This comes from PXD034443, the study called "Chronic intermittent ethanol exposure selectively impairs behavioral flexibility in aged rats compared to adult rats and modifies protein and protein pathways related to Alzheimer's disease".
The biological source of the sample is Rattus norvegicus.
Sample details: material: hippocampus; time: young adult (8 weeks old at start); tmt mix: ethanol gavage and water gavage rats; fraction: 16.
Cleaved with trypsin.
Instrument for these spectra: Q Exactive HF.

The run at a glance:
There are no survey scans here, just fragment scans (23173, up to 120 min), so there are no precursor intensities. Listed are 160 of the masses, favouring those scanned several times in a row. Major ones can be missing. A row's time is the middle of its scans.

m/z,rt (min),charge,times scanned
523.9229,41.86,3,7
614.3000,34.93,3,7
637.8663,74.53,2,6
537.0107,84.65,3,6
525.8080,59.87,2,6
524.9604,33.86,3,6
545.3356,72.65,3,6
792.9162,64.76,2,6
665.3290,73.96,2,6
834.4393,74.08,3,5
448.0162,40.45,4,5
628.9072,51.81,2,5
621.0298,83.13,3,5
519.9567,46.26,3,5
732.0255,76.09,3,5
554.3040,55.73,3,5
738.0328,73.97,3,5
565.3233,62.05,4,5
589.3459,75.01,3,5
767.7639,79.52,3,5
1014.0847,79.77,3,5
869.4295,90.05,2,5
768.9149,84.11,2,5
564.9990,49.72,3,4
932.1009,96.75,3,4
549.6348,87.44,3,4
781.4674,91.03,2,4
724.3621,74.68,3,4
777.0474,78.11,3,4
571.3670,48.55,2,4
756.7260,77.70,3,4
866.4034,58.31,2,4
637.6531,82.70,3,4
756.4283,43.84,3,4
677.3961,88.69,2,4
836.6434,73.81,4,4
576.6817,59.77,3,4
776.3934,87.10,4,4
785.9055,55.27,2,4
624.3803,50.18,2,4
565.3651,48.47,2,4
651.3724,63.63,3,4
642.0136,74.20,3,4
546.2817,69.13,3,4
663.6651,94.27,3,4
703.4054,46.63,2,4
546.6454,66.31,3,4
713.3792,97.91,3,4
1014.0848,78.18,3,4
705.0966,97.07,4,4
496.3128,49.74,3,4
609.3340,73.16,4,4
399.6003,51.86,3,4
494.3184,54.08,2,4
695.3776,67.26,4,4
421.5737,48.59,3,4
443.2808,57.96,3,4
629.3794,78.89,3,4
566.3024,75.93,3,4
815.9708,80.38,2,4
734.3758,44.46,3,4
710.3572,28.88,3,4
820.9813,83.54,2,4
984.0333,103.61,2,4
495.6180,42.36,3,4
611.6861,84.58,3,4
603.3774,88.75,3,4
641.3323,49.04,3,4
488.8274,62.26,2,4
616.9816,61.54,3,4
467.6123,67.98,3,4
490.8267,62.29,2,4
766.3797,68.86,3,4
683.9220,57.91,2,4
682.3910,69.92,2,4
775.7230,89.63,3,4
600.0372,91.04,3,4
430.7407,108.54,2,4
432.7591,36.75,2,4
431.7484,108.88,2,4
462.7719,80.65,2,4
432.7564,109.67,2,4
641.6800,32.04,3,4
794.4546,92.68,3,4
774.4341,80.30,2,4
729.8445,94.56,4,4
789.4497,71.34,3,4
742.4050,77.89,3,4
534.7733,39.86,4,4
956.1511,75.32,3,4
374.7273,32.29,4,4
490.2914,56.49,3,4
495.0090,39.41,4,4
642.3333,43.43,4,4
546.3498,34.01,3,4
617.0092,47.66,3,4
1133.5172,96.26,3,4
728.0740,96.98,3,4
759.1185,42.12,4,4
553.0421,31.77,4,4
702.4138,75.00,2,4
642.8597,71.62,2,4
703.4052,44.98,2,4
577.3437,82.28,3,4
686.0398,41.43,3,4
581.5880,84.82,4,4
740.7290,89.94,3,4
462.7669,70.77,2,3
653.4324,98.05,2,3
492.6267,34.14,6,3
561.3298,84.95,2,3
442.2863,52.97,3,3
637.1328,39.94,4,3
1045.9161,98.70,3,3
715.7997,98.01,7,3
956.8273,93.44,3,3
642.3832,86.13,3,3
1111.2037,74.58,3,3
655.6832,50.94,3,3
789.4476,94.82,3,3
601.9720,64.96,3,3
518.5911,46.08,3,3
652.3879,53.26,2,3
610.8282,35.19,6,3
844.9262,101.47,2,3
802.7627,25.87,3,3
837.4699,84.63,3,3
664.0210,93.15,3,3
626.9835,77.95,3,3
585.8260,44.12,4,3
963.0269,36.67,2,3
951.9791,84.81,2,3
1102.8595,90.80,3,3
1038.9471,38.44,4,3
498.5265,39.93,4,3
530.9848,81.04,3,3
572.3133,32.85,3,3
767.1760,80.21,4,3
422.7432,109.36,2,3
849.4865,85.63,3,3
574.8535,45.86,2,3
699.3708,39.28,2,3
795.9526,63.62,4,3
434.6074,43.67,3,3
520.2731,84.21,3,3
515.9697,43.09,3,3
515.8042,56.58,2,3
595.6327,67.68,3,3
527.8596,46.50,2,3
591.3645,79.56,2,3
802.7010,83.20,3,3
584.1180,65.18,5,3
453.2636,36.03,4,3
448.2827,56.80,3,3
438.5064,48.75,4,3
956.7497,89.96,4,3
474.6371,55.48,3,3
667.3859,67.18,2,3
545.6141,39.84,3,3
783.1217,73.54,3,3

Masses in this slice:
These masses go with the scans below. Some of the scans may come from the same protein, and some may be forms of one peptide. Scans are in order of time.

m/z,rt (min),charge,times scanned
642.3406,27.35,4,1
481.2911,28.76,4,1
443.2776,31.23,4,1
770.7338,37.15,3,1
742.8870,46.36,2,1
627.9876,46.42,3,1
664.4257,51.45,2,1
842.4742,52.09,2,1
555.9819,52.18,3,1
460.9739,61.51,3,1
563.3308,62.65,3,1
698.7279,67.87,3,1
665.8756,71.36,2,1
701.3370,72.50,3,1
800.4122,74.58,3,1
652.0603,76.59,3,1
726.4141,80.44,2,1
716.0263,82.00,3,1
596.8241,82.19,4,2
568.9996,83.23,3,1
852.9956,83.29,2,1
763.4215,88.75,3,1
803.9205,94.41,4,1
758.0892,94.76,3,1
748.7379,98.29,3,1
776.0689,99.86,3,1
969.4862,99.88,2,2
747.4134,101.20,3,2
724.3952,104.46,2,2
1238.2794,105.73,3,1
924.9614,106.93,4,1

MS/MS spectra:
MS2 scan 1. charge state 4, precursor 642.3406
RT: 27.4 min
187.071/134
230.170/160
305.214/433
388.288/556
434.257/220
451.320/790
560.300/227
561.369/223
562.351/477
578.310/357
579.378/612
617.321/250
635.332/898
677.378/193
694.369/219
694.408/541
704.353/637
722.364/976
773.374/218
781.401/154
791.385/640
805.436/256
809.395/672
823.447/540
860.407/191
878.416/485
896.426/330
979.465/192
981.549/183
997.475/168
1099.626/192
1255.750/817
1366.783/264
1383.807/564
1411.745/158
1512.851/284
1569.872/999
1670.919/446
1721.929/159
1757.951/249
Possible sequences: {"[TMTpro]-EGSGSSSTGEQK[TMTpro]EDQK[TMTpro]": "99%"}
Protein: Stress-70 protein, mitochondrial (Hspa9, P48721)
Fragment assignments:
- GE internal, 187.071
- intact tag, 305.214
- b1, 434.257
- y1, 451.320
- b3-18, 560.300
- y2-18, 561.369
- y2-17, 562.351
- b3, 578.310
- y2, 579.378
- b4-18, 617.321
- b4, 635.332
- y3-17, 677.378
- a5, 694.369
- y3, 694.408
- b5-18, 704.353
- b5, 722.364
- a6, 781.401
- b6-18, 791.385
- y4-18, 805.436
- b6, 809.395
- y4, 823.447
- b7-18, 878.416
- b7, 896.426
- b8-18, 979.465
- b8, 997.475
- y5, 1255.750
- y6-17, 1366.783
- y6, 1383.807
- y7, 1512.851
- y8, 1569.872
- y9, 1670.919
- y10, 1757.951

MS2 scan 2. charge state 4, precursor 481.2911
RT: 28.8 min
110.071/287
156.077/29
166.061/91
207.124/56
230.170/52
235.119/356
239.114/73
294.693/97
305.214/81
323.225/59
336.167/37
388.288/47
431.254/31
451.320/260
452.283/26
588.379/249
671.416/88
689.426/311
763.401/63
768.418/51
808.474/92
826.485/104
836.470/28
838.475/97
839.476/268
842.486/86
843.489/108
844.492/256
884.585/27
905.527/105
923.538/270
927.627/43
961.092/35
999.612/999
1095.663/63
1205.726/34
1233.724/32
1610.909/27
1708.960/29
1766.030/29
Possible sequences: {"[TMTpro]-FK[TMTpro]DPHTHK[TMTpro]": "99%"}
Protein: Protein tyrosine phosphatase type IVA 3 (Ptp4a3, A0A8I5Y855)
Fragment assignments:
- immonium H, 110.071
- PH-28 internal, 207.124
- PH internal, 235.119
- HT internal, 239.114
- y2^2+, 294.693
- intact tag, 305.214
- PHT internal, 336.167
- y1, 451.320
- b1, 452.283
- y2, 588.379
- y3-18, 671.416
- y3, 689.426
- y4-18, 808.474
- y4, 826.485
- b2, 884.585
- y5-18, 905.527
- y5, 923.538
- b3, 999.612
- a5, 1205.726
- b5, 1233.724

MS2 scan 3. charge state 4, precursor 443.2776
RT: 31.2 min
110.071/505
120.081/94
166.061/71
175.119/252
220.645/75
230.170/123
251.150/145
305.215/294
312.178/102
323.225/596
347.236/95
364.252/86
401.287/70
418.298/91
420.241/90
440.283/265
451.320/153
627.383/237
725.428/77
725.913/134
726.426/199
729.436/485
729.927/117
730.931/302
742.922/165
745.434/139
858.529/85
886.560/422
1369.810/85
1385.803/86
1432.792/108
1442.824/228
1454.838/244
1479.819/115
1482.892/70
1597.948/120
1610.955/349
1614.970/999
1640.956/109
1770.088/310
Possible sequences: {"[TMTpro]-K[TMTpro]SYRPELIR": "90%"}
Protein: D-aminoacyl-tRNA deacylase (Dtd1, B0K014)
Fragment assignments:
- y1, 175.119
- intact tag, 305.215
- y3, 401.287
- y5, 627.383
- b6, 1369.810
- b7, 1482.892
- parent, 1770.088

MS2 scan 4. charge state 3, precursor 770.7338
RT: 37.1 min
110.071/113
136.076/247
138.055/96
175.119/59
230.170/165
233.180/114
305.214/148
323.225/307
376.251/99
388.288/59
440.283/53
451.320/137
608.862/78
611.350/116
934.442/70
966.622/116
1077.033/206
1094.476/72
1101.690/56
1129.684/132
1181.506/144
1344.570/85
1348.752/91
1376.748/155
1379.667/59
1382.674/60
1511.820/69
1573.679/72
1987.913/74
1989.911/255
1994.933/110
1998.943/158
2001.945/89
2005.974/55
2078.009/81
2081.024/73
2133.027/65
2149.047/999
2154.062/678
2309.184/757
Possible sequences: {"[TMTpro]-K[TMTpro]TQYSC[Carbamidomethyl]YC[Carbamidomethyl]C[Carbamidomethyl]K[TMTpro]": "99%"}
Protein: Testin (Tes, Q2LAP6)
Fragment assignments:
- immonium Y, 136.076
- intact tag, 305.214
- y1, 451.320
- b5^2+, 608.862
- y2, 611.350
- y4, 934.442
- b3, 966.622
- y5, 1094.476
- a4, 1101.690
- b4, 1129.684
- y6, 1181.506
- y7, 1344.570
- a6, 1348.752
- b6, 1376.748
- y9, 1573.679

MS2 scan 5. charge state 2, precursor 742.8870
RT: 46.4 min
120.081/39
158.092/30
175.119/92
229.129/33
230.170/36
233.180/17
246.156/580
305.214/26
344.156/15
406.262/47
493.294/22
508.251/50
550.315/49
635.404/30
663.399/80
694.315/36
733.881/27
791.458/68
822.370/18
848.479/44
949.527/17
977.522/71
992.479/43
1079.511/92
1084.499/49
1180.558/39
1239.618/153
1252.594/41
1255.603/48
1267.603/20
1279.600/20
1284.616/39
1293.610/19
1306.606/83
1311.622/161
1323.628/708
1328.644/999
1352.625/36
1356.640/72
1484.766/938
Possible sequences: {"[TMTpro]-TSGLQGEFDAR": "99%"}
Protein: Endoplasmic reticulum metallopeptidase 1 (Ermp1, Q6UPR8)
Fragment assignments:
- immonium F, 120.081
- y1-17, 158.092
- y1, 175.119
- y2-17, 229.129
- y2, 246.156
- intact tag, 305.214
- y3-17, 344.156
- b1, 406.262
- b2, 493.294
- y4, 508.251
- b3, 550.315
- a4, 635.404
- b4, 663.399
- y6, 694.315
- parent-18^2+, 733.881
- b5, 791.458
- y7, 822.370
- b6, 848.479
- a7, 949.527
- b7, 977.522
- y9, 992.479
- y10, 1079.511
- b9, 1239.618
- parent, 1484.766

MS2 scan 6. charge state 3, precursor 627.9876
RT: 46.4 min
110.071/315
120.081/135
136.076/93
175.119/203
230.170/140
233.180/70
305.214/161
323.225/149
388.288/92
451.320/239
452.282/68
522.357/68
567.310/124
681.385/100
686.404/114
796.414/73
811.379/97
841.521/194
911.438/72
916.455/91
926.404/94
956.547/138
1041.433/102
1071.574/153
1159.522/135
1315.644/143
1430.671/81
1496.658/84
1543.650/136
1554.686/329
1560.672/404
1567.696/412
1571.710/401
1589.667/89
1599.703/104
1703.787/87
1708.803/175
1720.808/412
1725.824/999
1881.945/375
Possible sequences: {"[TMTpro]-FDEDDDK[TMTpro]SFR": "99%"}
Protein: PTPRF interacting protein alpha 1 (Ppfia1, A0A0G2K3L9)
Fragment assignments:
- immonium F, 120.081
- y1, 175.119
- intact tag, 305.214
- b1, 452.282
- b2, 567.310
- b4, 811.379
- y4, 841.521
- b5, 926.404
- y5, 956.547
- b6, 1041.433
- y6, 1071.574
- y8, 1315.644
- y9, 1430.671
- parent, 1881.945

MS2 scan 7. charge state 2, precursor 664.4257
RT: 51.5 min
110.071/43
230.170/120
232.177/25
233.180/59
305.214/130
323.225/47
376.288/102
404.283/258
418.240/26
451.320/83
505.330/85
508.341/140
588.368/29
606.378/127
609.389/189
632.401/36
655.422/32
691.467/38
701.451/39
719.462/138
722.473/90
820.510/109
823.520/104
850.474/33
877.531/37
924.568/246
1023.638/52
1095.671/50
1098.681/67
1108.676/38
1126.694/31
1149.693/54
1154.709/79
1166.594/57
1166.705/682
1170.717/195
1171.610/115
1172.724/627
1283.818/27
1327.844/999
Possible sequences: {"[TMTpro]-VTTLTGK[TMTpro]": "99%"}
Protein: Dual specificity protein phosphatase 19 (Dusp19, A6HMN2)
Fragment assignments:
- intact tag, 305.214
- a1, 376.288
- b1, 404.283
- y1, 451.320
- b2, 505.330
- y2, 508.341
- b3-18, 588.368
- b3, 606.378
- y3, 609.389
- parent-18^2+, 655.422
- a4, 691.467
- b4-18, 701.451
- b4, 719.462
- y4, 722.473
- b5, 820.510
- y5, 823.520
- b6, 877.531
- y6, 924.568
- parent, 1327.844

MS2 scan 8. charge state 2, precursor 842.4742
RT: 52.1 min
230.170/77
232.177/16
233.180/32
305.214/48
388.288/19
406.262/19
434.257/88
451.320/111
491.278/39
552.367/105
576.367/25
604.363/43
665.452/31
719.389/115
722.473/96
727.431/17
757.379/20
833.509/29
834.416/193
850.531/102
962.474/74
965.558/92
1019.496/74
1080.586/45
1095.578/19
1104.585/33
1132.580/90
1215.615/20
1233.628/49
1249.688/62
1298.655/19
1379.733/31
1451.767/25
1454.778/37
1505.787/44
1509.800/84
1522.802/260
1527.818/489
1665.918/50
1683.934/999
Possible sequences: {"[TMTpro]-EGLDDQGLTK[TMTpro]": "99%"}
Protein: Polypyrimidine tract-binding protein 2 (Ptbp2, Q66H20)
Fragment assignments:
- intact tag, 305.214
- a1, 406.262
- b1, 434.257
- y1, 451.320
- b2, 491.278
- y2, 552.367
- a3, 576.367
- b3, 604.363
- y3, 665.452
- b4, 719.389
- y4, 722.473
- y5-17, 833.509
- b5, 834.416
- y5, 850.531
- b6, 962.474
- y6, 965.558
- b7, 1019.496
- y7, 1080.586
- a8, 1104.585
- b8, 1132.580
- b9-18, 1215.615
- b9, 1233.628
- parent, 1683.934

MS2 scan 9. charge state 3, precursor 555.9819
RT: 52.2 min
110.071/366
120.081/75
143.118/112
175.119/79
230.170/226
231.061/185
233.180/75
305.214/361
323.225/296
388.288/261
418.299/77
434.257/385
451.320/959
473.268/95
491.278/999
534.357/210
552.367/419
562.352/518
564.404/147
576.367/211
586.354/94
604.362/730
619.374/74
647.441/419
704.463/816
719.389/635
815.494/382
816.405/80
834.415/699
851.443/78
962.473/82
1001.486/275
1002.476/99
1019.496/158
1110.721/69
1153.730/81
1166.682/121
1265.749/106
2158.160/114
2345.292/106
Relative to scan 8, this peptide measures about 18.01 Da lighter. The peaks in common include scan 8's b1, b2, b3, b4, b5, b6, b7 and y1. Shifted by that mass: scan 8's y2 to 534.357, y3 to 647.441, y4 to 704.463.
Possible sequences: {"[TMTpro]-EGLDDQGLT[Dehydrated]K[TMTpro]": "50%"}
Protein: Polypyrimidine tract-binding protein 2 (Ptbp2, Q66H20), if the peptide is right
Fragment assignments:
- DD internal, 231.061
- intact tag, 305.214
- b1, 434.257
- y1, 451.320
- b2-18, 473.268
- b2, 491.278
- y2, 534.357
- a3, 576.367
- b3-18, 586.354
- b3, 604.362
- y3, 647.441
- y4, 704.463
- b4, 719.389
- y5-17, 815.494
- b5-18, 816.405
- b5, 834.415
- b6, 962.473
- b7-18, 1001.486
- b7-17, 1002.476
- b7, 1019.496

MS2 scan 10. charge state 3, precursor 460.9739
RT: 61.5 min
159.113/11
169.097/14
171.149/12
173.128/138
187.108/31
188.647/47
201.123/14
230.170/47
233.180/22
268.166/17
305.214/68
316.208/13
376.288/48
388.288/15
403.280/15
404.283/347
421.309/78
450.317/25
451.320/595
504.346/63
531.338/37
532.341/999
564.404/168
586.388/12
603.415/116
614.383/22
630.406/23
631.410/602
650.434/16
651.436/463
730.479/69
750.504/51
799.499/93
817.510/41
Possible sequences: {"[TMTpro]-VQVVSIK[TMTpro]": "99%"}
Protein: Guanine nucleotide-binding protein subunit alpha-13 (Gna13, Q6Q7Y5)
Fragment assignments:
- VS-28 internal, 159.113
- VS-18 internal, 169.097
- SI-28 internal, 173.128
- VS internal, 187.108
- SI internal, 201.123
- intact tag, 305.214
- a1, 376.288
- b1, 404.283
- y1, 451.320
- a2, 504.346
- b2, 532.341
- y2, 564.404
- a3, 603.415
- b3-17, 614.383
- b3, 631.410
- y3, 651.436
- b4, 730.479
- y4, 750.504
- b5-18, 799.499
- b5, 817.510

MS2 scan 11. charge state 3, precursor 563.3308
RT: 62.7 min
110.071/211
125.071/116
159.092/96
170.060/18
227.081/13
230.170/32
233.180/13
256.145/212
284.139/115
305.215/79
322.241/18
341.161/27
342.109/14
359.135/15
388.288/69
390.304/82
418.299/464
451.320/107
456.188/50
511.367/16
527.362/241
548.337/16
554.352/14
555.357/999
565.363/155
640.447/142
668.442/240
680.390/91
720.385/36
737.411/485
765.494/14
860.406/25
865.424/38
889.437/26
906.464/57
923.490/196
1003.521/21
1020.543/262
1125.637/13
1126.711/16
Possible sequences: {"[TMTpro]-LHIPWGDNK[TMTpro]": "99%"}
Protein: Guanine nucleotide-binding protein subunit alpha-13 (Gna13, Q6Q7Y5)
Fragment assignments:
- immonium H, 110.071
- immonium W, 159.092
- PW-28 internal, 256.145
- PW internal, 284.139
- intact tag, 305.215
- PWG internal, 341.161
- WGD internal, 359.135
- a1, 390.304
- b1, 418.299
- y1, 451.320
- PWGD internal, 456.188
- a2, 527.362
- y2-17, 548.337
- b2, 555.357
- y2, 565.363
- a3, 640.447
- b3, 668.442
- y3, 680.390
- y4-17, 720.385
- y4, 737.411
- b4, 765.494
- y5-17, 906.464
- y5, 923.490
- y6-17, 1003.521
- y6, 1020.543

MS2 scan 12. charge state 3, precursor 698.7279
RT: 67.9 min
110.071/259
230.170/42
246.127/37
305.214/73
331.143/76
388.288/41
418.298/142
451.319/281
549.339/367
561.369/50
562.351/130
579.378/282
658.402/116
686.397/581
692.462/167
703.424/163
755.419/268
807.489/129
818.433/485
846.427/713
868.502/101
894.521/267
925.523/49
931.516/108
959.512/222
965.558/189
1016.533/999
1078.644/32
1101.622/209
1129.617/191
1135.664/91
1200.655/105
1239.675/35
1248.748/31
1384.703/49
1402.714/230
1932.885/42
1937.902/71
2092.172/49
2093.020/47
Possible sequences: {"[TMTpro]-IMHC[Carbamidomethyl]LGLASDIQK[TMTpro]": "99%"}
Protein: Biliverdin reductase A (Blvra, P46844)
Fragment assignments:
- immonium H, 110.071
- intact tag, 305.214
- C[Carbamidomethyl]LG internal, 331.143
- b1, 418.298
- y1, 451.319
- b2, 549.339
- y2-18, 561.369
- y2-17, 562.351
- y2, 579.378
- a3, 658.402
- b3, 686.397
- y3, 692.462
- y4, 807.489
- a4, 818.433
- b4, 846.427
- y5, 894.521
- a5, 931.516
- b5, 959.512
- y6, 965.558
- b6, 1016.533
- y7, 1078.644
- a7, 1101.622
- b7, 1129.617
- y8, 1135.664
- b8, 1200.655
- y9, 1248.748
- b10-18, 1384.703
- b10, 1402.714

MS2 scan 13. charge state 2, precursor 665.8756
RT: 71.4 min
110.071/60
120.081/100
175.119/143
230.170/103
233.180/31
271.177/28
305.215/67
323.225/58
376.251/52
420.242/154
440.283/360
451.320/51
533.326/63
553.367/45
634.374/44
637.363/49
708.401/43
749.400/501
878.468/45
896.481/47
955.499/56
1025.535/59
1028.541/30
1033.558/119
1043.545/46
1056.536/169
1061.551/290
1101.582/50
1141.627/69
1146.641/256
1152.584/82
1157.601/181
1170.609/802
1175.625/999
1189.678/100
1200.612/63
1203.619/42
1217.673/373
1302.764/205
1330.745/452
Possible sequences: {"[TMTpro]-AFNATSFLR": "90%"}
Protein: Calcium/calmodulin-dependent protein kinase type 1B (Pnck, O70150)
Fragment assignments:
- immonium F, 120.081
- y1, 175.119
- y2-17, 271.177
- intact tag, 305.215
- b1, 376.251
- b3, 637.363
- b4, 708.401
- b6-18, 878.468
- b6, 896.481
- y8, 955.499
- b7-18, 1025.535
- b7, 1043.545
- parent, 1330.745

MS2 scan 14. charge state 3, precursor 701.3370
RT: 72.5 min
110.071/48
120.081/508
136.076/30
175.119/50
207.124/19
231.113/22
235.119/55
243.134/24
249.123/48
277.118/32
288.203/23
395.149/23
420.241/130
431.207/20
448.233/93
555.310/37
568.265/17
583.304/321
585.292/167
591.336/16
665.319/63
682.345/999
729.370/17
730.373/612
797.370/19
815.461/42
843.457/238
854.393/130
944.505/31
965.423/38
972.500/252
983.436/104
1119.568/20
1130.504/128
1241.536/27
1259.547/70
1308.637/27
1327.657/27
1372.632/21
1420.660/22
Possible sequences: {"[TMTpro]-DYFLEFEGDPHC[Carbamidomethyl]LR": "99%"}
Protein: Guanine nucleotide-binding protein subunit alpha-13 (Gna13, Q6Q7Y5)
Fragment assignments:
- immonium H, 110.071
- immonium F, 120.081
- immonium Y, 136.076
- y1, 175.119
- PH-28 internal, 207.124
- PH internal, 235.119
- LE internal, 243.134
- EF-28 internal, 249.123
- EF internal, 277.118
- y2, 288.203
- PHC[Carbamidomethyl] internal, 395.149
- b1, 420.241
- y3-17, 431.207
- y3, 448.233
- a2, 555.310
- y4-17, 568.265
- b2, 583.304
- y4, 585.292
- y5-17, 665.319
- y5, 682.345
- b3, 730.373
- y6, 797.370
- a4, 815.461
- b4, 843.457
- y7, 854.393
- a5, 944.505
- y8-18, 965.423
- b5, 972.500
- y8, 983.436
- b6, 1119.568
- y9, 1130.504
- y10-18, 1241.536
- y10, 1259.547
- y11, 1372.632
- b9, 1420.660

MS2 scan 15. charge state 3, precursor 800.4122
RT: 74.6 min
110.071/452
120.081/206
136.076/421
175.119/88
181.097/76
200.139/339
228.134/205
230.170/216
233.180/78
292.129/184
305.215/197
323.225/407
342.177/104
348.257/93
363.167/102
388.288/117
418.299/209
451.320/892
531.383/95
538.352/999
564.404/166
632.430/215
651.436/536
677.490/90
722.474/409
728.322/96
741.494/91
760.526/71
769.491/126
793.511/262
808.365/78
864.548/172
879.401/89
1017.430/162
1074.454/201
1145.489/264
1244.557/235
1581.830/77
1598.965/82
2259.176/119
Possible sequences: {"NINADEAAAM[Oxidation]GAVYQAAALSK[TMTpro]": "99%"}
Protein: Hypoxia up-regulated protein 1 (Hyou1, Q63617)
Fragment assignments:
- immonium Y, 136.076
- a2, 200.139
- b2, 228.134
- YQ internal, 292.129
- intact tag, 305.215
- b3, 342.177
- YQA internal, 363.167
- y1, 451.320
- y2, 538.352
- y3, 651.436
- y4, 722.474
- b7, 728.322
- y5, 793.511
- y6, 864.548
- b10, 1017.430
- b11, 1074.454
- b12, 1145.489
- b13, 1244.557

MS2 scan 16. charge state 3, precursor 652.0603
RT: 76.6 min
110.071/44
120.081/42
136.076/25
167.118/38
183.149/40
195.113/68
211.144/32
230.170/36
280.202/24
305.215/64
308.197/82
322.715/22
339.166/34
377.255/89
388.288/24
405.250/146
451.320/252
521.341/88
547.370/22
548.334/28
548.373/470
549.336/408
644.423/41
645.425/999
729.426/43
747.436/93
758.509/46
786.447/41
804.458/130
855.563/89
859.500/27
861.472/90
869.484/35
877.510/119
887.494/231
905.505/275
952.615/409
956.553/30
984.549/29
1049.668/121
Possible sequences: {"[TMTpro]-PFPTGTPPPLPPK[TMTpro]": "99%"}
Protein: SH3-containing GRB2-like protein 3-interacting protein 1 (Sgip1, P0DJJ3)
Fragment assignments:
- immonium F, 120.081
- PP-28 internal, 167.118
- PL-28 internal, 183.149
- PP internal, 195.113
- PL internal, 211.144
- intact tag, 305.215
- PPL internal, 308.197
- PPPL internal, 405.250
- y1, 451.320
- a2, 521.341
- y2, 548.373
- b2, 549.336
- y3, 645.425
- b4-18, 729.426
- b4, 747.436
- y4, 758.509
- b5-18, 786.447
- b5, 804.458
- y5, 855.563
- a6, 877.510
- b6-18, 887.494
- b6, 905.505
- y6, 952.615
- b7-18, 984.549
- y7, 1049.668

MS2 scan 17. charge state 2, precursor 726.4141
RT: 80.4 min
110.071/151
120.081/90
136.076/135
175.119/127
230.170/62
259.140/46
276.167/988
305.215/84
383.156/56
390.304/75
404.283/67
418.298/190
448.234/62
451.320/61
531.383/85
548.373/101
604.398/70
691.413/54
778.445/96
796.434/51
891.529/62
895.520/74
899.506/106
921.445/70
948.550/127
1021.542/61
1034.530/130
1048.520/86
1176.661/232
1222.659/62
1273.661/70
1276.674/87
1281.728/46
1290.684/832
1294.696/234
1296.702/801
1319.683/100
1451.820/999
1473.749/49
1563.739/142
Possible sequences: {"[TMTpro]-LLC[Carbamidomethyl]SLGIDTR": "99%"}
Protein: Aftiphilin (Aftph, A0A8I5ZX25)
Fragment assignments:
- y1, 175.119
- y2-17, 259.140
- y2, 276.167
- intact tag, 305.215
- a1, 390.304
- b1, 418.298
- b2, 531.383
- b3, 691.413
- b4, 778.445
- b5, 891.529
- y8, 921.445
- b6, 948.550
- y9, 1034.530
- b8, 1176.661
- parent, 1451.820

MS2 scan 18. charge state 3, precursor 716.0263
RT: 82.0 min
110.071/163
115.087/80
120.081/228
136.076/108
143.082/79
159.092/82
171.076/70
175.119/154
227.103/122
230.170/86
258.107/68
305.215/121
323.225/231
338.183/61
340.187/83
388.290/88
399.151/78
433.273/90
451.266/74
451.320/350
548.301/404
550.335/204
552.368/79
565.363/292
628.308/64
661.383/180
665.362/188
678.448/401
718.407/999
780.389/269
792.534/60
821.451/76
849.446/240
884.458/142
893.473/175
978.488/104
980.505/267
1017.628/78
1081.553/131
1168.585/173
Possible sequences: {"[TMTpro]-QDLGMESTSLDDVLYR": "99%"}
Protein: Leucine rich repeat containing 75A (Lrrc75a, A0ABK0MAP6)
Fragment assignments:
- immonium Y, 136.076
- y1, 175.119
- intact tag, 305.215
- y2, 338.183
- b1, 433.273
- y3, 451.266
- b2, 548.301
- y4, 550.335
- b3, 661.383
- y5, 665.362
- b4, 718.407
- y6, 780.389
- a5, 821.451
- b5, 849.446
- y7, 893.473
- b6, 978.488
- y8, 980.505
- y9, 1081.553
- y10, 1168.585

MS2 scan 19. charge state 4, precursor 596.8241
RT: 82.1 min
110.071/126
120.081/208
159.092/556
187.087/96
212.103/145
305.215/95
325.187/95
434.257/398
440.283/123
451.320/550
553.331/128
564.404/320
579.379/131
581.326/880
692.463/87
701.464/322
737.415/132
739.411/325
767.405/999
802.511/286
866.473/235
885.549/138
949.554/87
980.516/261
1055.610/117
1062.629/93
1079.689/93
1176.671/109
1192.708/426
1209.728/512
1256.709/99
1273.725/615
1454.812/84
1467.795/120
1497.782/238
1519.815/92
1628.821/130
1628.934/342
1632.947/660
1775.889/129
Possible sequences: {"[TMTpro]-EFWVNMPNLM[Oxidation]THLK[TMTpro]": "99%"}
Protein: SH3-containing GRB2-like protein 3-interacting protein 1 (Sgip1, P0DJJ3)
Fragment assignments:
- immonium H, 110.071
- immonium F, 120.081
- immonium W, 159.092
- PN internal, 212.103
- intact tag, 305.215
- PNL internal, 325.187
- b1, 434.257
- y1, 451.320
- a2, 553.331
- y2, 564.404
- b2, 581.326
- y3, 701.464
- a3, 739.411
- b3, 767.405
- y4, 802.511
- b4, 866.473
- y5-64, 885.549
- y5, 949.554
- b5, 980.516
- y6, 1062.629
- y7, 1176.671
- y8-64, 1209.728
- y8-17, 1256.709
- y8, 1273.725
- y10-64, 1454.812

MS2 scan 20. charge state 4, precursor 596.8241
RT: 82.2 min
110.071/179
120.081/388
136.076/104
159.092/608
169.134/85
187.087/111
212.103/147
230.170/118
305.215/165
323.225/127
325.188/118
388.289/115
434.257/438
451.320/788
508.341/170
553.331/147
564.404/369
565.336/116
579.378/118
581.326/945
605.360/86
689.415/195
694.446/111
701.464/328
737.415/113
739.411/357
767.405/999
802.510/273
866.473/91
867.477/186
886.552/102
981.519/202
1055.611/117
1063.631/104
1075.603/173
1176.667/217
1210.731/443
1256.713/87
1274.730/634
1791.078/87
The same precursor as scan 19 and at about the same time. The peaks in common include that scan's b2, b3, b4, y1, y2, y3, y4 and y7.
Possible sequences: {"[TMTpro]-EFWVNMPNLM[Oxidation]THLK[TMTpro]": "80%", "[TMTpro]-EFWVNM[Oxidation]PNLMTHLK[TMTpro]": "15%"}
Too few site-determining ions to place the modification firmly.
Protein: SH3-containing GRB2-like protein 3-interacting protein 1 (Sgip1, P0DJJ3)
Fragment assignments for the first candidate:
- immonium H, 110.071
- immonium F, 120.081
- immonium W, 159.092
- PN internal, 212.103
- intact tag, 305.215
- PNL internal, 325.188
- b1, 434.257
- y1, 451.320
- a2, 553.331
- y2, 564.404
- b2, 581.326
- y3, 701.464
- a3, 739.411
- b3, 767.405
- y4, 802.510
- b4, 866.473
- y7, 1176.667

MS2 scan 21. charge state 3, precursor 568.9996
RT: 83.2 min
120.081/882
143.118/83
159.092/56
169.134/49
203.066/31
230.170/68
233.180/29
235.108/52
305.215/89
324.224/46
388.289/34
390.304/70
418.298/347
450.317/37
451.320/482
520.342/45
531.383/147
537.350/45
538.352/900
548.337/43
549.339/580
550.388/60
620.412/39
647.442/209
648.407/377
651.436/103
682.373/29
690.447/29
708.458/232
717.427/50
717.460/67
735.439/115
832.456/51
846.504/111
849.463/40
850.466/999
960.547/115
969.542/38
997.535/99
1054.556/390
Possible sequences: {"[TMTpro]-IMVSDFGLSK[TMTpro]": "99%"}
Protein: Calcium/calmodulin-dependent protein kinase type 1B (Pnck, O70150)
Fragment assignments:
- immonium F, 120.081
- SD internal, 203.066
- intact tag, 305.215
- a1, 390.304
- b1, 418.298
- y1, 451.320
- y2-18, 520.342
- y2, 538.352
- b2, 549.339
- a3, 620.412
- b3, 648.407
- y3, 651.436
- y4-18, 690.447
- y4, 708.458
- b4-18, 717.427
- b4, 735.439
- b5-18, 832.456
- b5, 850.466
- a6, 969.542
- b6, 997.535
- b7, 1054.556
Likely also present: [TMTpro]-ILWENVPVK[TMTpro] (3+, m/z 569.35): b2 531.383, y2 550.388, y3 647.442, b3 717.460, b4 846.504, b5 960.547

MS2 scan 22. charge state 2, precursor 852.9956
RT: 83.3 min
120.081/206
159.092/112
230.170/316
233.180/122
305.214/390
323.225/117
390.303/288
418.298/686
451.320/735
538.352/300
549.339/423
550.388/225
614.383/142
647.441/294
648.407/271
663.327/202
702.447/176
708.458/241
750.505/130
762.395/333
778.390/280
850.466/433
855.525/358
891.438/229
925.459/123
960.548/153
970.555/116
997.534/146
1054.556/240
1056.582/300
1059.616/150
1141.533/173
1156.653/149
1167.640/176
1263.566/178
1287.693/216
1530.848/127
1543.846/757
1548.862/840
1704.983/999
Same neutral mass as scan 21, at another charge and at about the same time. The peaks in common include that scan's b2, b3, b5, b6, b7, y1, y2 and y4.
Possible sequences: {"[TMTpro]-IMVSDFGLSK[TMTpro]": "99%"}
Protein: Calcium/calmodulin-dependent protein kinase type 1B (Pnck, O70150)
Fragment assignments:
- immonium F, 120.081
- intact tag, 305.214
- a1, 390.303
- b1, 418.298
- y1, 451.320
- y2, 538.352
- b2, 549.339
- b3, 648.407
- y4, 708.458
- b5, 850.466
- y5, 855.525
- y6, 970.555
- b6, 997.534
- b7, 1054.556
- y8, 1156.653
- b8, 1167.640
- y9, 1287.693
- parent, 1704.983
Likely also present: [TMTpro]-DNEVEQEDLTQSLSLVK[TMTpro] (3+, m/z 852.46): y2 550.388, b3 663.327, y4 750.505, b4 762.395, b5 891.438, b8 1263.566

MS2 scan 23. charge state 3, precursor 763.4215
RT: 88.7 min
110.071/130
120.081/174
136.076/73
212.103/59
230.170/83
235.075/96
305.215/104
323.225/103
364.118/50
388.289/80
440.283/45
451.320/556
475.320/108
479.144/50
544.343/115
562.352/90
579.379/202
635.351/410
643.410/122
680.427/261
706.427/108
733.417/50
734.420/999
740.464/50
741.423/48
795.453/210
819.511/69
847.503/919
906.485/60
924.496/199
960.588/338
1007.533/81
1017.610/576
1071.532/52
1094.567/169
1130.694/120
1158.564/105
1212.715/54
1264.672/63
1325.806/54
Possible sequences: {"[TMTpro]-GIC[Carbamidomethyl]VLLGISM[Oxidation]EDTQK[TMTpro]": "99%"}
Protein: D-aminoacyl-tRNA deacylase (Dtd1, B0K014)
Fragment assignments:
- SM[Oxidation] internal, 235.075
- intact tag, 305.215
- SM[Oxidation]E internal, 364.118
- y1, 451.320
- b2, 475.320
- SM[Oxidation]ED internal, 479.144
- y2-17, 562.352
- y2, 579.379
- b3, 635.351
- y3, 680.427
- a4, 706.427
- b4, 734.420
- y4, 795.453
- a5, 819.511
- b5, 847.503
- y5-18, 906.485
- y5, 924.496
- b6, 960.588
- y6-64, 1007.533
- b7, 1017.610
- y6, 1071.532
- y7-64, 1094.567
- b8, 1130.694
- y7, 1158.564
- y9-64, 1264.672

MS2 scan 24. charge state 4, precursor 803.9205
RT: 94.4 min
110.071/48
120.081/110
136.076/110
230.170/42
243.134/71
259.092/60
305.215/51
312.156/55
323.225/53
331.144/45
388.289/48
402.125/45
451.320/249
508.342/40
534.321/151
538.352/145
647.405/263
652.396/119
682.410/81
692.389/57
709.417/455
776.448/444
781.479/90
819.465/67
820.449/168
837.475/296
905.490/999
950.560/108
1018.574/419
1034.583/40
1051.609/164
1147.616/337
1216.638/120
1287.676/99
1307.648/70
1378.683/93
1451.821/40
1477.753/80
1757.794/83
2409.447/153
Possible sequences: {"[TMTpro]-TQLEELEC[Carbamidomethyl]AVVNDGDALTIQGNSK[TMTpro]": "99%"}
Protein: Aftiphilin (Aftph, A0A8I5ZX25)
Fragment assignments:
- LE internal, 243.134
- EE internal, 259.092
- intact tag, 305.215
- C[Carbamidomethyl]AV internal, 331.144
- NDGD internal, 402.125
- y1, 451.320
- b2, 534.321
- y2, 538.352
- b3, 647.405
- y3, 652.396
- y4-17, 692.389
- y4, 709.417
- b4, 776.448
- y5-18, 819.465
- y5-17, 820.449
- y5, 837.475
- b5, 905.490
- y6, 950.560
- b6, 1018.574
- y7-17, 1034.583
- y7, 1051.609
- b7, 1147.616
- b8, 1307.648
- b9, 1378.683
- b10, 1477.753

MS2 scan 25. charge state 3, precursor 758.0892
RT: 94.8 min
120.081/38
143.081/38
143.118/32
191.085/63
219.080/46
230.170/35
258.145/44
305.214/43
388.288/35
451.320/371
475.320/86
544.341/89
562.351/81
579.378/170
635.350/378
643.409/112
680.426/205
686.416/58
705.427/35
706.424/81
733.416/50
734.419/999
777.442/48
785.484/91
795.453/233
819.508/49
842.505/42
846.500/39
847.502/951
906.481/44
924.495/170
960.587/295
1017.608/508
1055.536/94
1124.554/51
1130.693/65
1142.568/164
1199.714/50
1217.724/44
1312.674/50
Against scan 23, this peptide measures about 16.00 Da lighter. Recurring here: scan 23's b6, b7, b8, y1, y2, y3, y4 and y5. Moved by the same mass: that scan's y6 to 1055.536, y7 to 1142.568.
Possible sequences: {"[TMTpro]-GIC[Carbamidomethyl]VLLGISMEDTQK[TMTpro]": "99%"}
Protein: D-aminoacyl-tRNA deacylase (Dtd1, B0K014)
Fragment assignments:
- SM-28 internal, 191.085
- SM internal, 219.080
- GIS internal, 258.145
- intact tag, 305.214
- y1, 451.320
- b2, 475.320
- y2-17, 562.351
- y2, 579.378
- b3, 635.350
- y3, 680.426
- a4, 706.424
- b4, 734.419
- y4-18, 777.442
- y4, 795.453
- a5, 819.508
- b5, 847.502
- y5-18, 906.481
- y5, 924.495
- b6, 960.587
- b7, 1017.608
- y6, 1055.536
- y7-18, 1124.554
- b8, 1130.693
- y7, 1142.568
- b9-18, 1199.714
- b9, 1217.724
- y9, 1312.674

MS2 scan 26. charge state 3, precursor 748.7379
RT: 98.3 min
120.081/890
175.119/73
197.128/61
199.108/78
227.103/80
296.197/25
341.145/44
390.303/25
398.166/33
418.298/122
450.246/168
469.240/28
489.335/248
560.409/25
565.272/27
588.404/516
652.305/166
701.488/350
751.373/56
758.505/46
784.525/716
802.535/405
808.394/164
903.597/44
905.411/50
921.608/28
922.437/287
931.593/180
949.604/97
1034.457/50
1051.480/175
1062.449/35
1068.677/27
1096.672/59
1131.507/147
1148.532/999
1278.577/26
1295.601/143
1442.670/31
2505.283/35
Possible sequences: {"[TMTpro]-IAVLTFFPENGVSDFQR": "99%"}
Protein: Threonine synthase-like 1 (Thnsl1, E9PTK4)
Fragment assignments:
- immonium F, 120.081
- y1, 175.119
- PE-28 internal, 199.108
- PE internal, 227.103
- PEN internal, 341.145
- a1, 390.303
- PENG internal, 398.166
- b1, 418.298
- y3, 450.246
- b2, 489.335
- a3, 560.409
- y4, 565.272
- b3, 588.404
- y5, 652.305
- b4, 701.488
- y6, 751.373
- b5-18, 784.525
- b5, 802.535
- y7, 808.394
- y8-17, 905.411
- a6, 921.608
- y8, 922.437
- b6-18, 931.593
- b6, 949.604
- y9-17, 1034.457
- y9, 1051.480
- a7, 1068.677
- b7, 1096.672
- y10-17, 1131.507
- y10, 1148.532
- y11-17, 1278.577
- y11, 1295.601
- y12, 1442.670

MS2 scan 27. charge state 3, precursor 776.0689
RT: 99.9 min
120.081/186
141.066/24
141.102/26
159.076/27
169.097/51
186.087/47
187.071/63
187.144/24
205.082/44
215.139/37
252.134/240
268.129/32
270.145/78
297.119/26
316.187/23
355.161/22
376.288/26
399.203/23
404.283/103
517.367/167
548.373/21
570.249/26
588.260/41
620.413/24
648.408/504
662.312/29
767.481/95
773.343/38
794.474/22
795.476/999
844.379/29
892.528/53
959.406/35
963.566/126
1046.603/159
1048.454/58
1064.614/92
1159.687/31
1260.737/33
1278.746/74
Possible sequences: {"[TMTpro]-VLMFPATLTPSTSSQGQADA": "90%"}
Protein: Aftiphilin (Aftph, A0A8I5ZX25)
Fragment assignments:
- immonium F, 120.081
- PA-28 internal, 141.102
- PA internal, 169.097
- QG internal, 186.087
- y2-18, 187.071
- TL-28 internal, 187.144
- y2, 205.082
- TL internal, 215.139
- PAT-18 internal, 252.134
- PAT internal, 270.145
- TLT internal, 316.187
- a1, 376.288
- b1, 404.283
- b2, 517.367
- PSTSSQ internal, 588.260
- a3, 620.413
- b3, 648.408
- a4, 767.481
- b4, 795.476
- b5, 892.528
- b6, 963.566
- b7-18, 1046.603
- y11, 1048.454
- b7, 1064.614
- b8-18, 1159.687
- b9-18, 1260.737
- b9, 1278.746

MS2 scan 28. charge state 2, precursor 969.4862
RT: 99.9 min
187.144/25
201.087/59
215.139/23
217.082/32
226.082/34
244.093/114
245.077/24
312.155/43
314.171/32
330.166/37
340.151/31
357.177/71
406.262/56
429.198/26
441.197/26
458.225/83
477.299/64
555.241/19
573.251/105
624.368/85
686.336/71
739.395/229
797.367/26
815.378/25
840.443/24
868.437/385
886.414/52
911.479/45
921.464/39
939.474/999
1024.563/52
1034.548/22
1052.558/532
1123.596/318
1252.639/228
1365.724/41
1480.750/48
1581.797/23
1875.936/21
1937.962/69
Possible sequences: unassigned

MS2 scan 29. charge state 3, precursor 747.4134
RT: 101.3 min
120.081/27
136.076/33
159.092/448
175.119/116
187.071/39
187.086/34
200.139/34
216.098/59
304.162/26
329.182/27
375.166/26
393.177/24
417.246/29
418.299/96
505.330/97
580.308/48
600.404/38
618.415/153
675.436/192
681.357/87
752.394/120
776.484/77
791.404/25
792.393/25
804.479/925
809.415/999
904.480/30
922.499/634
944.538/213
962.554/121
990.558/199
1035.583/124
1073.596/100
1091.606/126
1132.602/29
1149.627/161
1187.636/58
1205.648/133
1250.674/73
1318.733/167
Possible sequences: {"[TMTpro]-LSLGEWTNLIGATYIER": "99%"}
Protein: Threonine synthase-like 1 (Thnsl1, E9PTK4)
Fragment assignments:
- immonium Y, 136.076
- immonium W, 159.092
- y1, 175.119
- GE internal, 187.071
- TN internal, 216.098
- y2, 304.162
- TNL internal, 329.182
- GATY internal, 393.177
- y3, 417.246
- b1, 418.299
- b2, 505.330
- y4, 580.308
- b3-18, 600.404
- b3, 618.415
- b4, 675.436
- y5, 681.357
- y6, 752.394
- a5, 776.484
- y7-18, 791.404
- y7-17, 792.393
- b5, 804.479
- y7, 809.415
- y8-18, 904.480
- y8, 922.499
- b6, 990.558
- y9, 1035.583
- b7-18, 1073.596
- b7, 1091.606
- y10-17, 1132.602
- y10, 1149.627
- b8-18, 1187.636
- b8, 1205.648
- y11, 1250.674
- b9, 1318.733

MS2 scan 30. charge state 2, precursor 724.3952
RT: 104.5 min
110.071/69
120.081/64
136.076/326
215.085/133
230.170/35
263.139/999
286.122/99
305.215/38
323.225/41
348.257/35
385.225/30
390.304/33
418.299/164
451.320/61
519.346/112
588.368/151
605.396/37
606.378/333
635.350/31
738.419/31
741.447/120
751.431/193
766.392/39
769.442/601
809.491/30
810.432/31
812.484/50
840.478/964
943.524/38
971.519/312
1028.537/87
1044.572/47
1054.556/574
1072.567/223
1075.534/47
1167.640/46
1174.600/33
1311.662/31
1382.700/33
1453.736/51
Possible sequences: {"[TMTpro]-LTSYAMTIPF": "99%"}
Protein: Trifunctional enzyme subunit alpha, mitochondrial (Hadha, Q64428)
Fragment assignments:
- immonium F, 120.081
- immonium Y, 136.076
- y2, 263.139
- intact tag, 305.215
- a1, 390.304
- b1, 418.299
- b2, 519.346
- b3-18, 588.368
- b3, 606.378
- a4, 741.447
- b4-18, 751.431
- b4, 769.442
- a5, 812.484
- b5, 840.478
- a6, 943.524
- b6, 971.519
- a7, 1044.572
- b7-18, 1054.556
- b7, 1072.567
- b8-18, 1167.640

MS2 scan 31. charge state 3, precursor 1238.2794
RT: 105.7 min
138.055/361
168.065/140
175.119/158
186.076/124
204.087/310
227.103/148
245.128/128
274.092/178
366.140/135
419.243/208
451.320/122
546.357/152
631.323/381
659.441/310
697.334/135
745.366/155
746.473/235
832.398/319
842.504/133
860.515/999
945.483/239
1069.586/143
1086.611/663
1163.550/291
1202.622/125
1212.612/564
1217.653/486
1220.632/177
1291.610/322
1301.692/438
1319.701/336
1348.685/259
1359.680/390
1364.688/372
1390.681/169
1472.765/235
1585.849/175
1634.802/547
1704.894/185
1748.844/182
Possible sequences: {"[TMTpro]-QLLSNPEMM[Oxidation]VQIMENPFVQSMLSNPDLMR": "90%", "[TMTpro]-QLLSNPEMMVQIM[Oxidation]ENPFVQSMLSNPDLMR": "5%"}
Too few site-determining ions to place the modification firmly.
Protein: Ubiquilin-1 (Ubqln1, Q9JJP9)
Fragment assignments for the first candidate:
- y1, 175.119
- PE internal, 227.103
- PF internal, 245.128
- y3, 419.243
- b2, 546.357
- y5, 631.323
- b3, 659.441
- y6, 745.366
- b4, 746.473
- y7, 832.398
- b5-18, 842.504
- b5, 860.515
- y8, 945.483
- b7-17, 1069.586
- b7, 1086.611
- y10, 1163.550
- b8, 1217.653
- y11, 1291.610
- b9, 1364.688
- y12, 1390.681
- y14, 1634.802
- b12, 1704.894
- y15, 1748.844

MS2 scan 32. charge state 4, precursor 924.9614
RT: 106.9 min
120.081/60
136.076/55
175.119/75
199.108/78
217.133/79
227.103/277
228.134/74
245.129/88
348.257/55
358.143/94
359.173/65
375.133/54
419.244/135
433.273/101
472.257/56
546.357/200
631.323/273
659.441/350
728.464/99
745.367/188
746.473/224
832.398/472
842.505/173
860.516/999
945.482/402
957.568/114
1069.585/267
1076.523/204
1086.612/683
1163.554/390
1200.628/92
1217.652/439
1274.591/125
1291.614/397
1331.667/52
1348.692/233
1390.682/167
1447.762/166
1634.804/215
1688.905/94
Relative to scan 31, the neutral mass is about 16.00 Da lighter. Recurring here: that scan's y5, y6, y7, y8, y10, y11, y12 and y14. Shifted by that mass: that scan's b9 to 1348.692, b12 to 1688.905.
Possible sequences: {"[TMTpro]-QLLSNPEMMVQIMENPFVQSMLSNPDLMR": "99%"}
Protein: Ubiquilin-1 (Ubqln1, Q9JJP9)
Fragment assignments:
- immonium F, 120.081
- y1, 175.119
- PE-28 internal, 199.108
- PF-28 internal, 217.133
- PE internal, 227.103
- VQ internal, 228.134
- PF internal, 245.129
- PEM internal, 358.143
- MVQ internal, 359.173
- MEN internal, 375.133
- y3, 419.244
- b1, 433.273
- MVQI internal, 472.257
- b2, 546.357
- y5, 631.323
- b3, 659.441
- b4-18, 728.464
- y6, 745.367
- b4, 746.473
- y7, 832.398
- b5-18, 842.505
- b5, 860.516
- y8, 945.482
- b6, 957.568
- b7-17, 1069.585
- y9, 1076.523
- b7, 1086.612
- y10, 1163.554
- b8-17, 1200.628
- b8, 1217.652
- y11-17, 1274.591
- y11, 1291.614
- b9-17, 1331.667
- b9, 1348.692
- y12, 1390.682
- b10, 1447.762
- y14, 1634.804
- b12, 1688.905

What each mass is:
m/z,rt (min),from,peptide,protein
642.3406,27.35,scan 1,[TMTpro]-EGSGSSSTGEQK[TMTpro]EDQK[TMTpro],Hspa9
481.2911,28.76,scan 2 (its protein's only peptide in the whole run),[TMTpro]-FK[TMTpro]DPHTHK[TMTpro],Ptp4a3 (rests on one peptide)
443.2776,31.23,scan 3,[TMTpro]-K[TMTpro]SYRPELIR,Dtd1
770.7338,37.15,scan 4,[TMTpro]-K[TMTpro]TQYSC[Carbamidomethyl]YC[Carbamidomethyl]C[Carbamidomethyl]K[TMTpro],Tes
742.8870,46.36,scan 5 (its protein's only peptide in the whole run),[TMTpro]-TSGLQGEFDAR,Ermp1 (rests on one peptide)
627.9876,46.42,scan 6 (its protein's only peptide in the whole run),[TMTpro]-FDEDDDK[TMTpro]SFR,Ppfia1 (rests on one peptide)
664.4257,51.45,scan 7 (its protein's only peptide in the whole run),[TMTpro]-VTTLTGK[TMTpro],Dusp19 (rests on one peptide)
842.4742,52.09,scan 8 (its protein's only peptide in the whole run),[TMTpro]-EGLDDQGLTK[TMTpro],Ptbp2 (rests on one peptide)
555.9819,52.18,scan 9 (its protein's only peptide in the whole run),[TMTpro]-EGLDDQGLT[Dehydrated]K[TMTpro] (uncertain),"Ptbp2, if the peptide is right (rests on one peptide)"
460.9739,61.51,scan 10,[TMTpro]-VQVVSIK[TMTpro],Gna13
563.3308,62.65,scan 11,[TMTpro]-LHIPWGDNK[TMTpro],Gna13
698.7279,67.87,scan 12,[TMTpro]-IMHC[Carbamidomethyl]LGLASDIQK[TMTpro],Blvra
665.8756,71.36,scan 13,[TMTpro]-AFNATSFLR,Pnck
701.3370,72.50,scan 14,[TMTpro]-DYFLEFEGDPHC[Carbamidomethyl]LR,Gna13
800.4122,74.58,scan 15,NINADEAAAM[Oxidation]GAVYQAAALSK[TMTpro],Hyou1
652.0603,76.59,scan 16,[TMTpro]-PFPTGTPPPLPPK[TMTpro],Sgip1
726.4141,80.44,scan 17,[TMTpro]-LLC[Carbamidomethyl]SLGIDTR,Aftph
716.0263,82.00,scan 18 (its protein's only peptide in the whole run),[TMTpro]-QDLGMESTSLDDVLYR,Lrrc75a (rests on one peptide)
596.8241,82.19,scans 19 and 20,[TMTpro]-EFWVNMPNLM[Oxidation]THLK[TMTpro],Sgip1
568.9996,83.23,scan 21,[TMTpro]-IMVSDFGLSK[TMTpro],Pnck
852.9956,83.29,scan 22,[TMTpro]-IMVSDFGLSK[TMTpro],Pnck
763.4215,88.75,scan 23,[TMTpro]-GIC[Carbamidomethyl]VLLGISM[Oxidation]EDTQK[TMTpro],Dtd1
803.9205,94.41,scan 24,[TMTpro]-TQLEELEC[Carbamidomethyl]AVVNDGDALTIQGNSK[TMTpro],Aftph
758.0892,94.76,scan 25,[TMTpro]-GIC[Carbamidomethyl]VLLGISMEDTQK[TMTpro],Dtd1
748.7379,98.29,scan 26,[TMTpro]-IAVLTFFPENGVSDFQR,Thnsl1
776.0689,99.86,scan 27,[TMTpro]-VLMFPATLTPSTSSQGQADA,Aftph
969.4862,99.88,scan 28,unknown,-
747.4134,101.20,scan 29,[TMTpro]-LSLGEWTNLIGATYIER,Thnsl1
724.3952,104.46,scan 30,[TMTpro]-LTSYAMTIPF,Hadha
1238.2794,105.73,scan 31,[TMTpro]-QLLSNPEMM[Oxidation]VQIMENPFVQSMLSNPDLMR (site uncertain),Ubqln1
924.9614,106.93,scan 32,[TMTpro]-QLLSNPEMMVQIMENPFVQSMLSNPDLMR,Ubqln1

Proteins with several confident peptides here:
- Scans 3, 23 and 25: 2 peptides of D-aminoacyl-tRNA deacylase (Dtd1, B0K014). These scans cover residues 26-40 and 115-123 of its 209 residues.
- Scans 10, 11 and 14: 3 peptides of Guanine nucleotide-binding protein subunit alpha-13 (Gna13, Q6Q7Y5). These scans cover residues 106-114 and 300-320 of its 377 residues.
- Scans 13, 21 and 22: 2 peptides of Calcium/calmodulin-dependent protein kinase type 1B (Pnck, O70150). These scans cover residues 153-162 and 300-308 of its 343 residues.
- Scans 16, 19 and 20: 2 peptides of SH3-containing GRB2-like protein 3-interacting protein 1 (Sgip1, P0DJJ3). These scans cover residues 242-254 and 643-656 of its 827 residues.
- Scans 17, 24 and 27: 3 peptides of Aftiphilin (Aftph, A0A8I5ZX25). These scans cover residues 244-267, 724-733 and 943-962 of its 962 residues.
- Scans 26 and 29: 2 peptides of Threonine synthase-like 1 (Thnsl1, E9PTK4). These scans cover residues 275-291 and 401-417 of its 745 residues.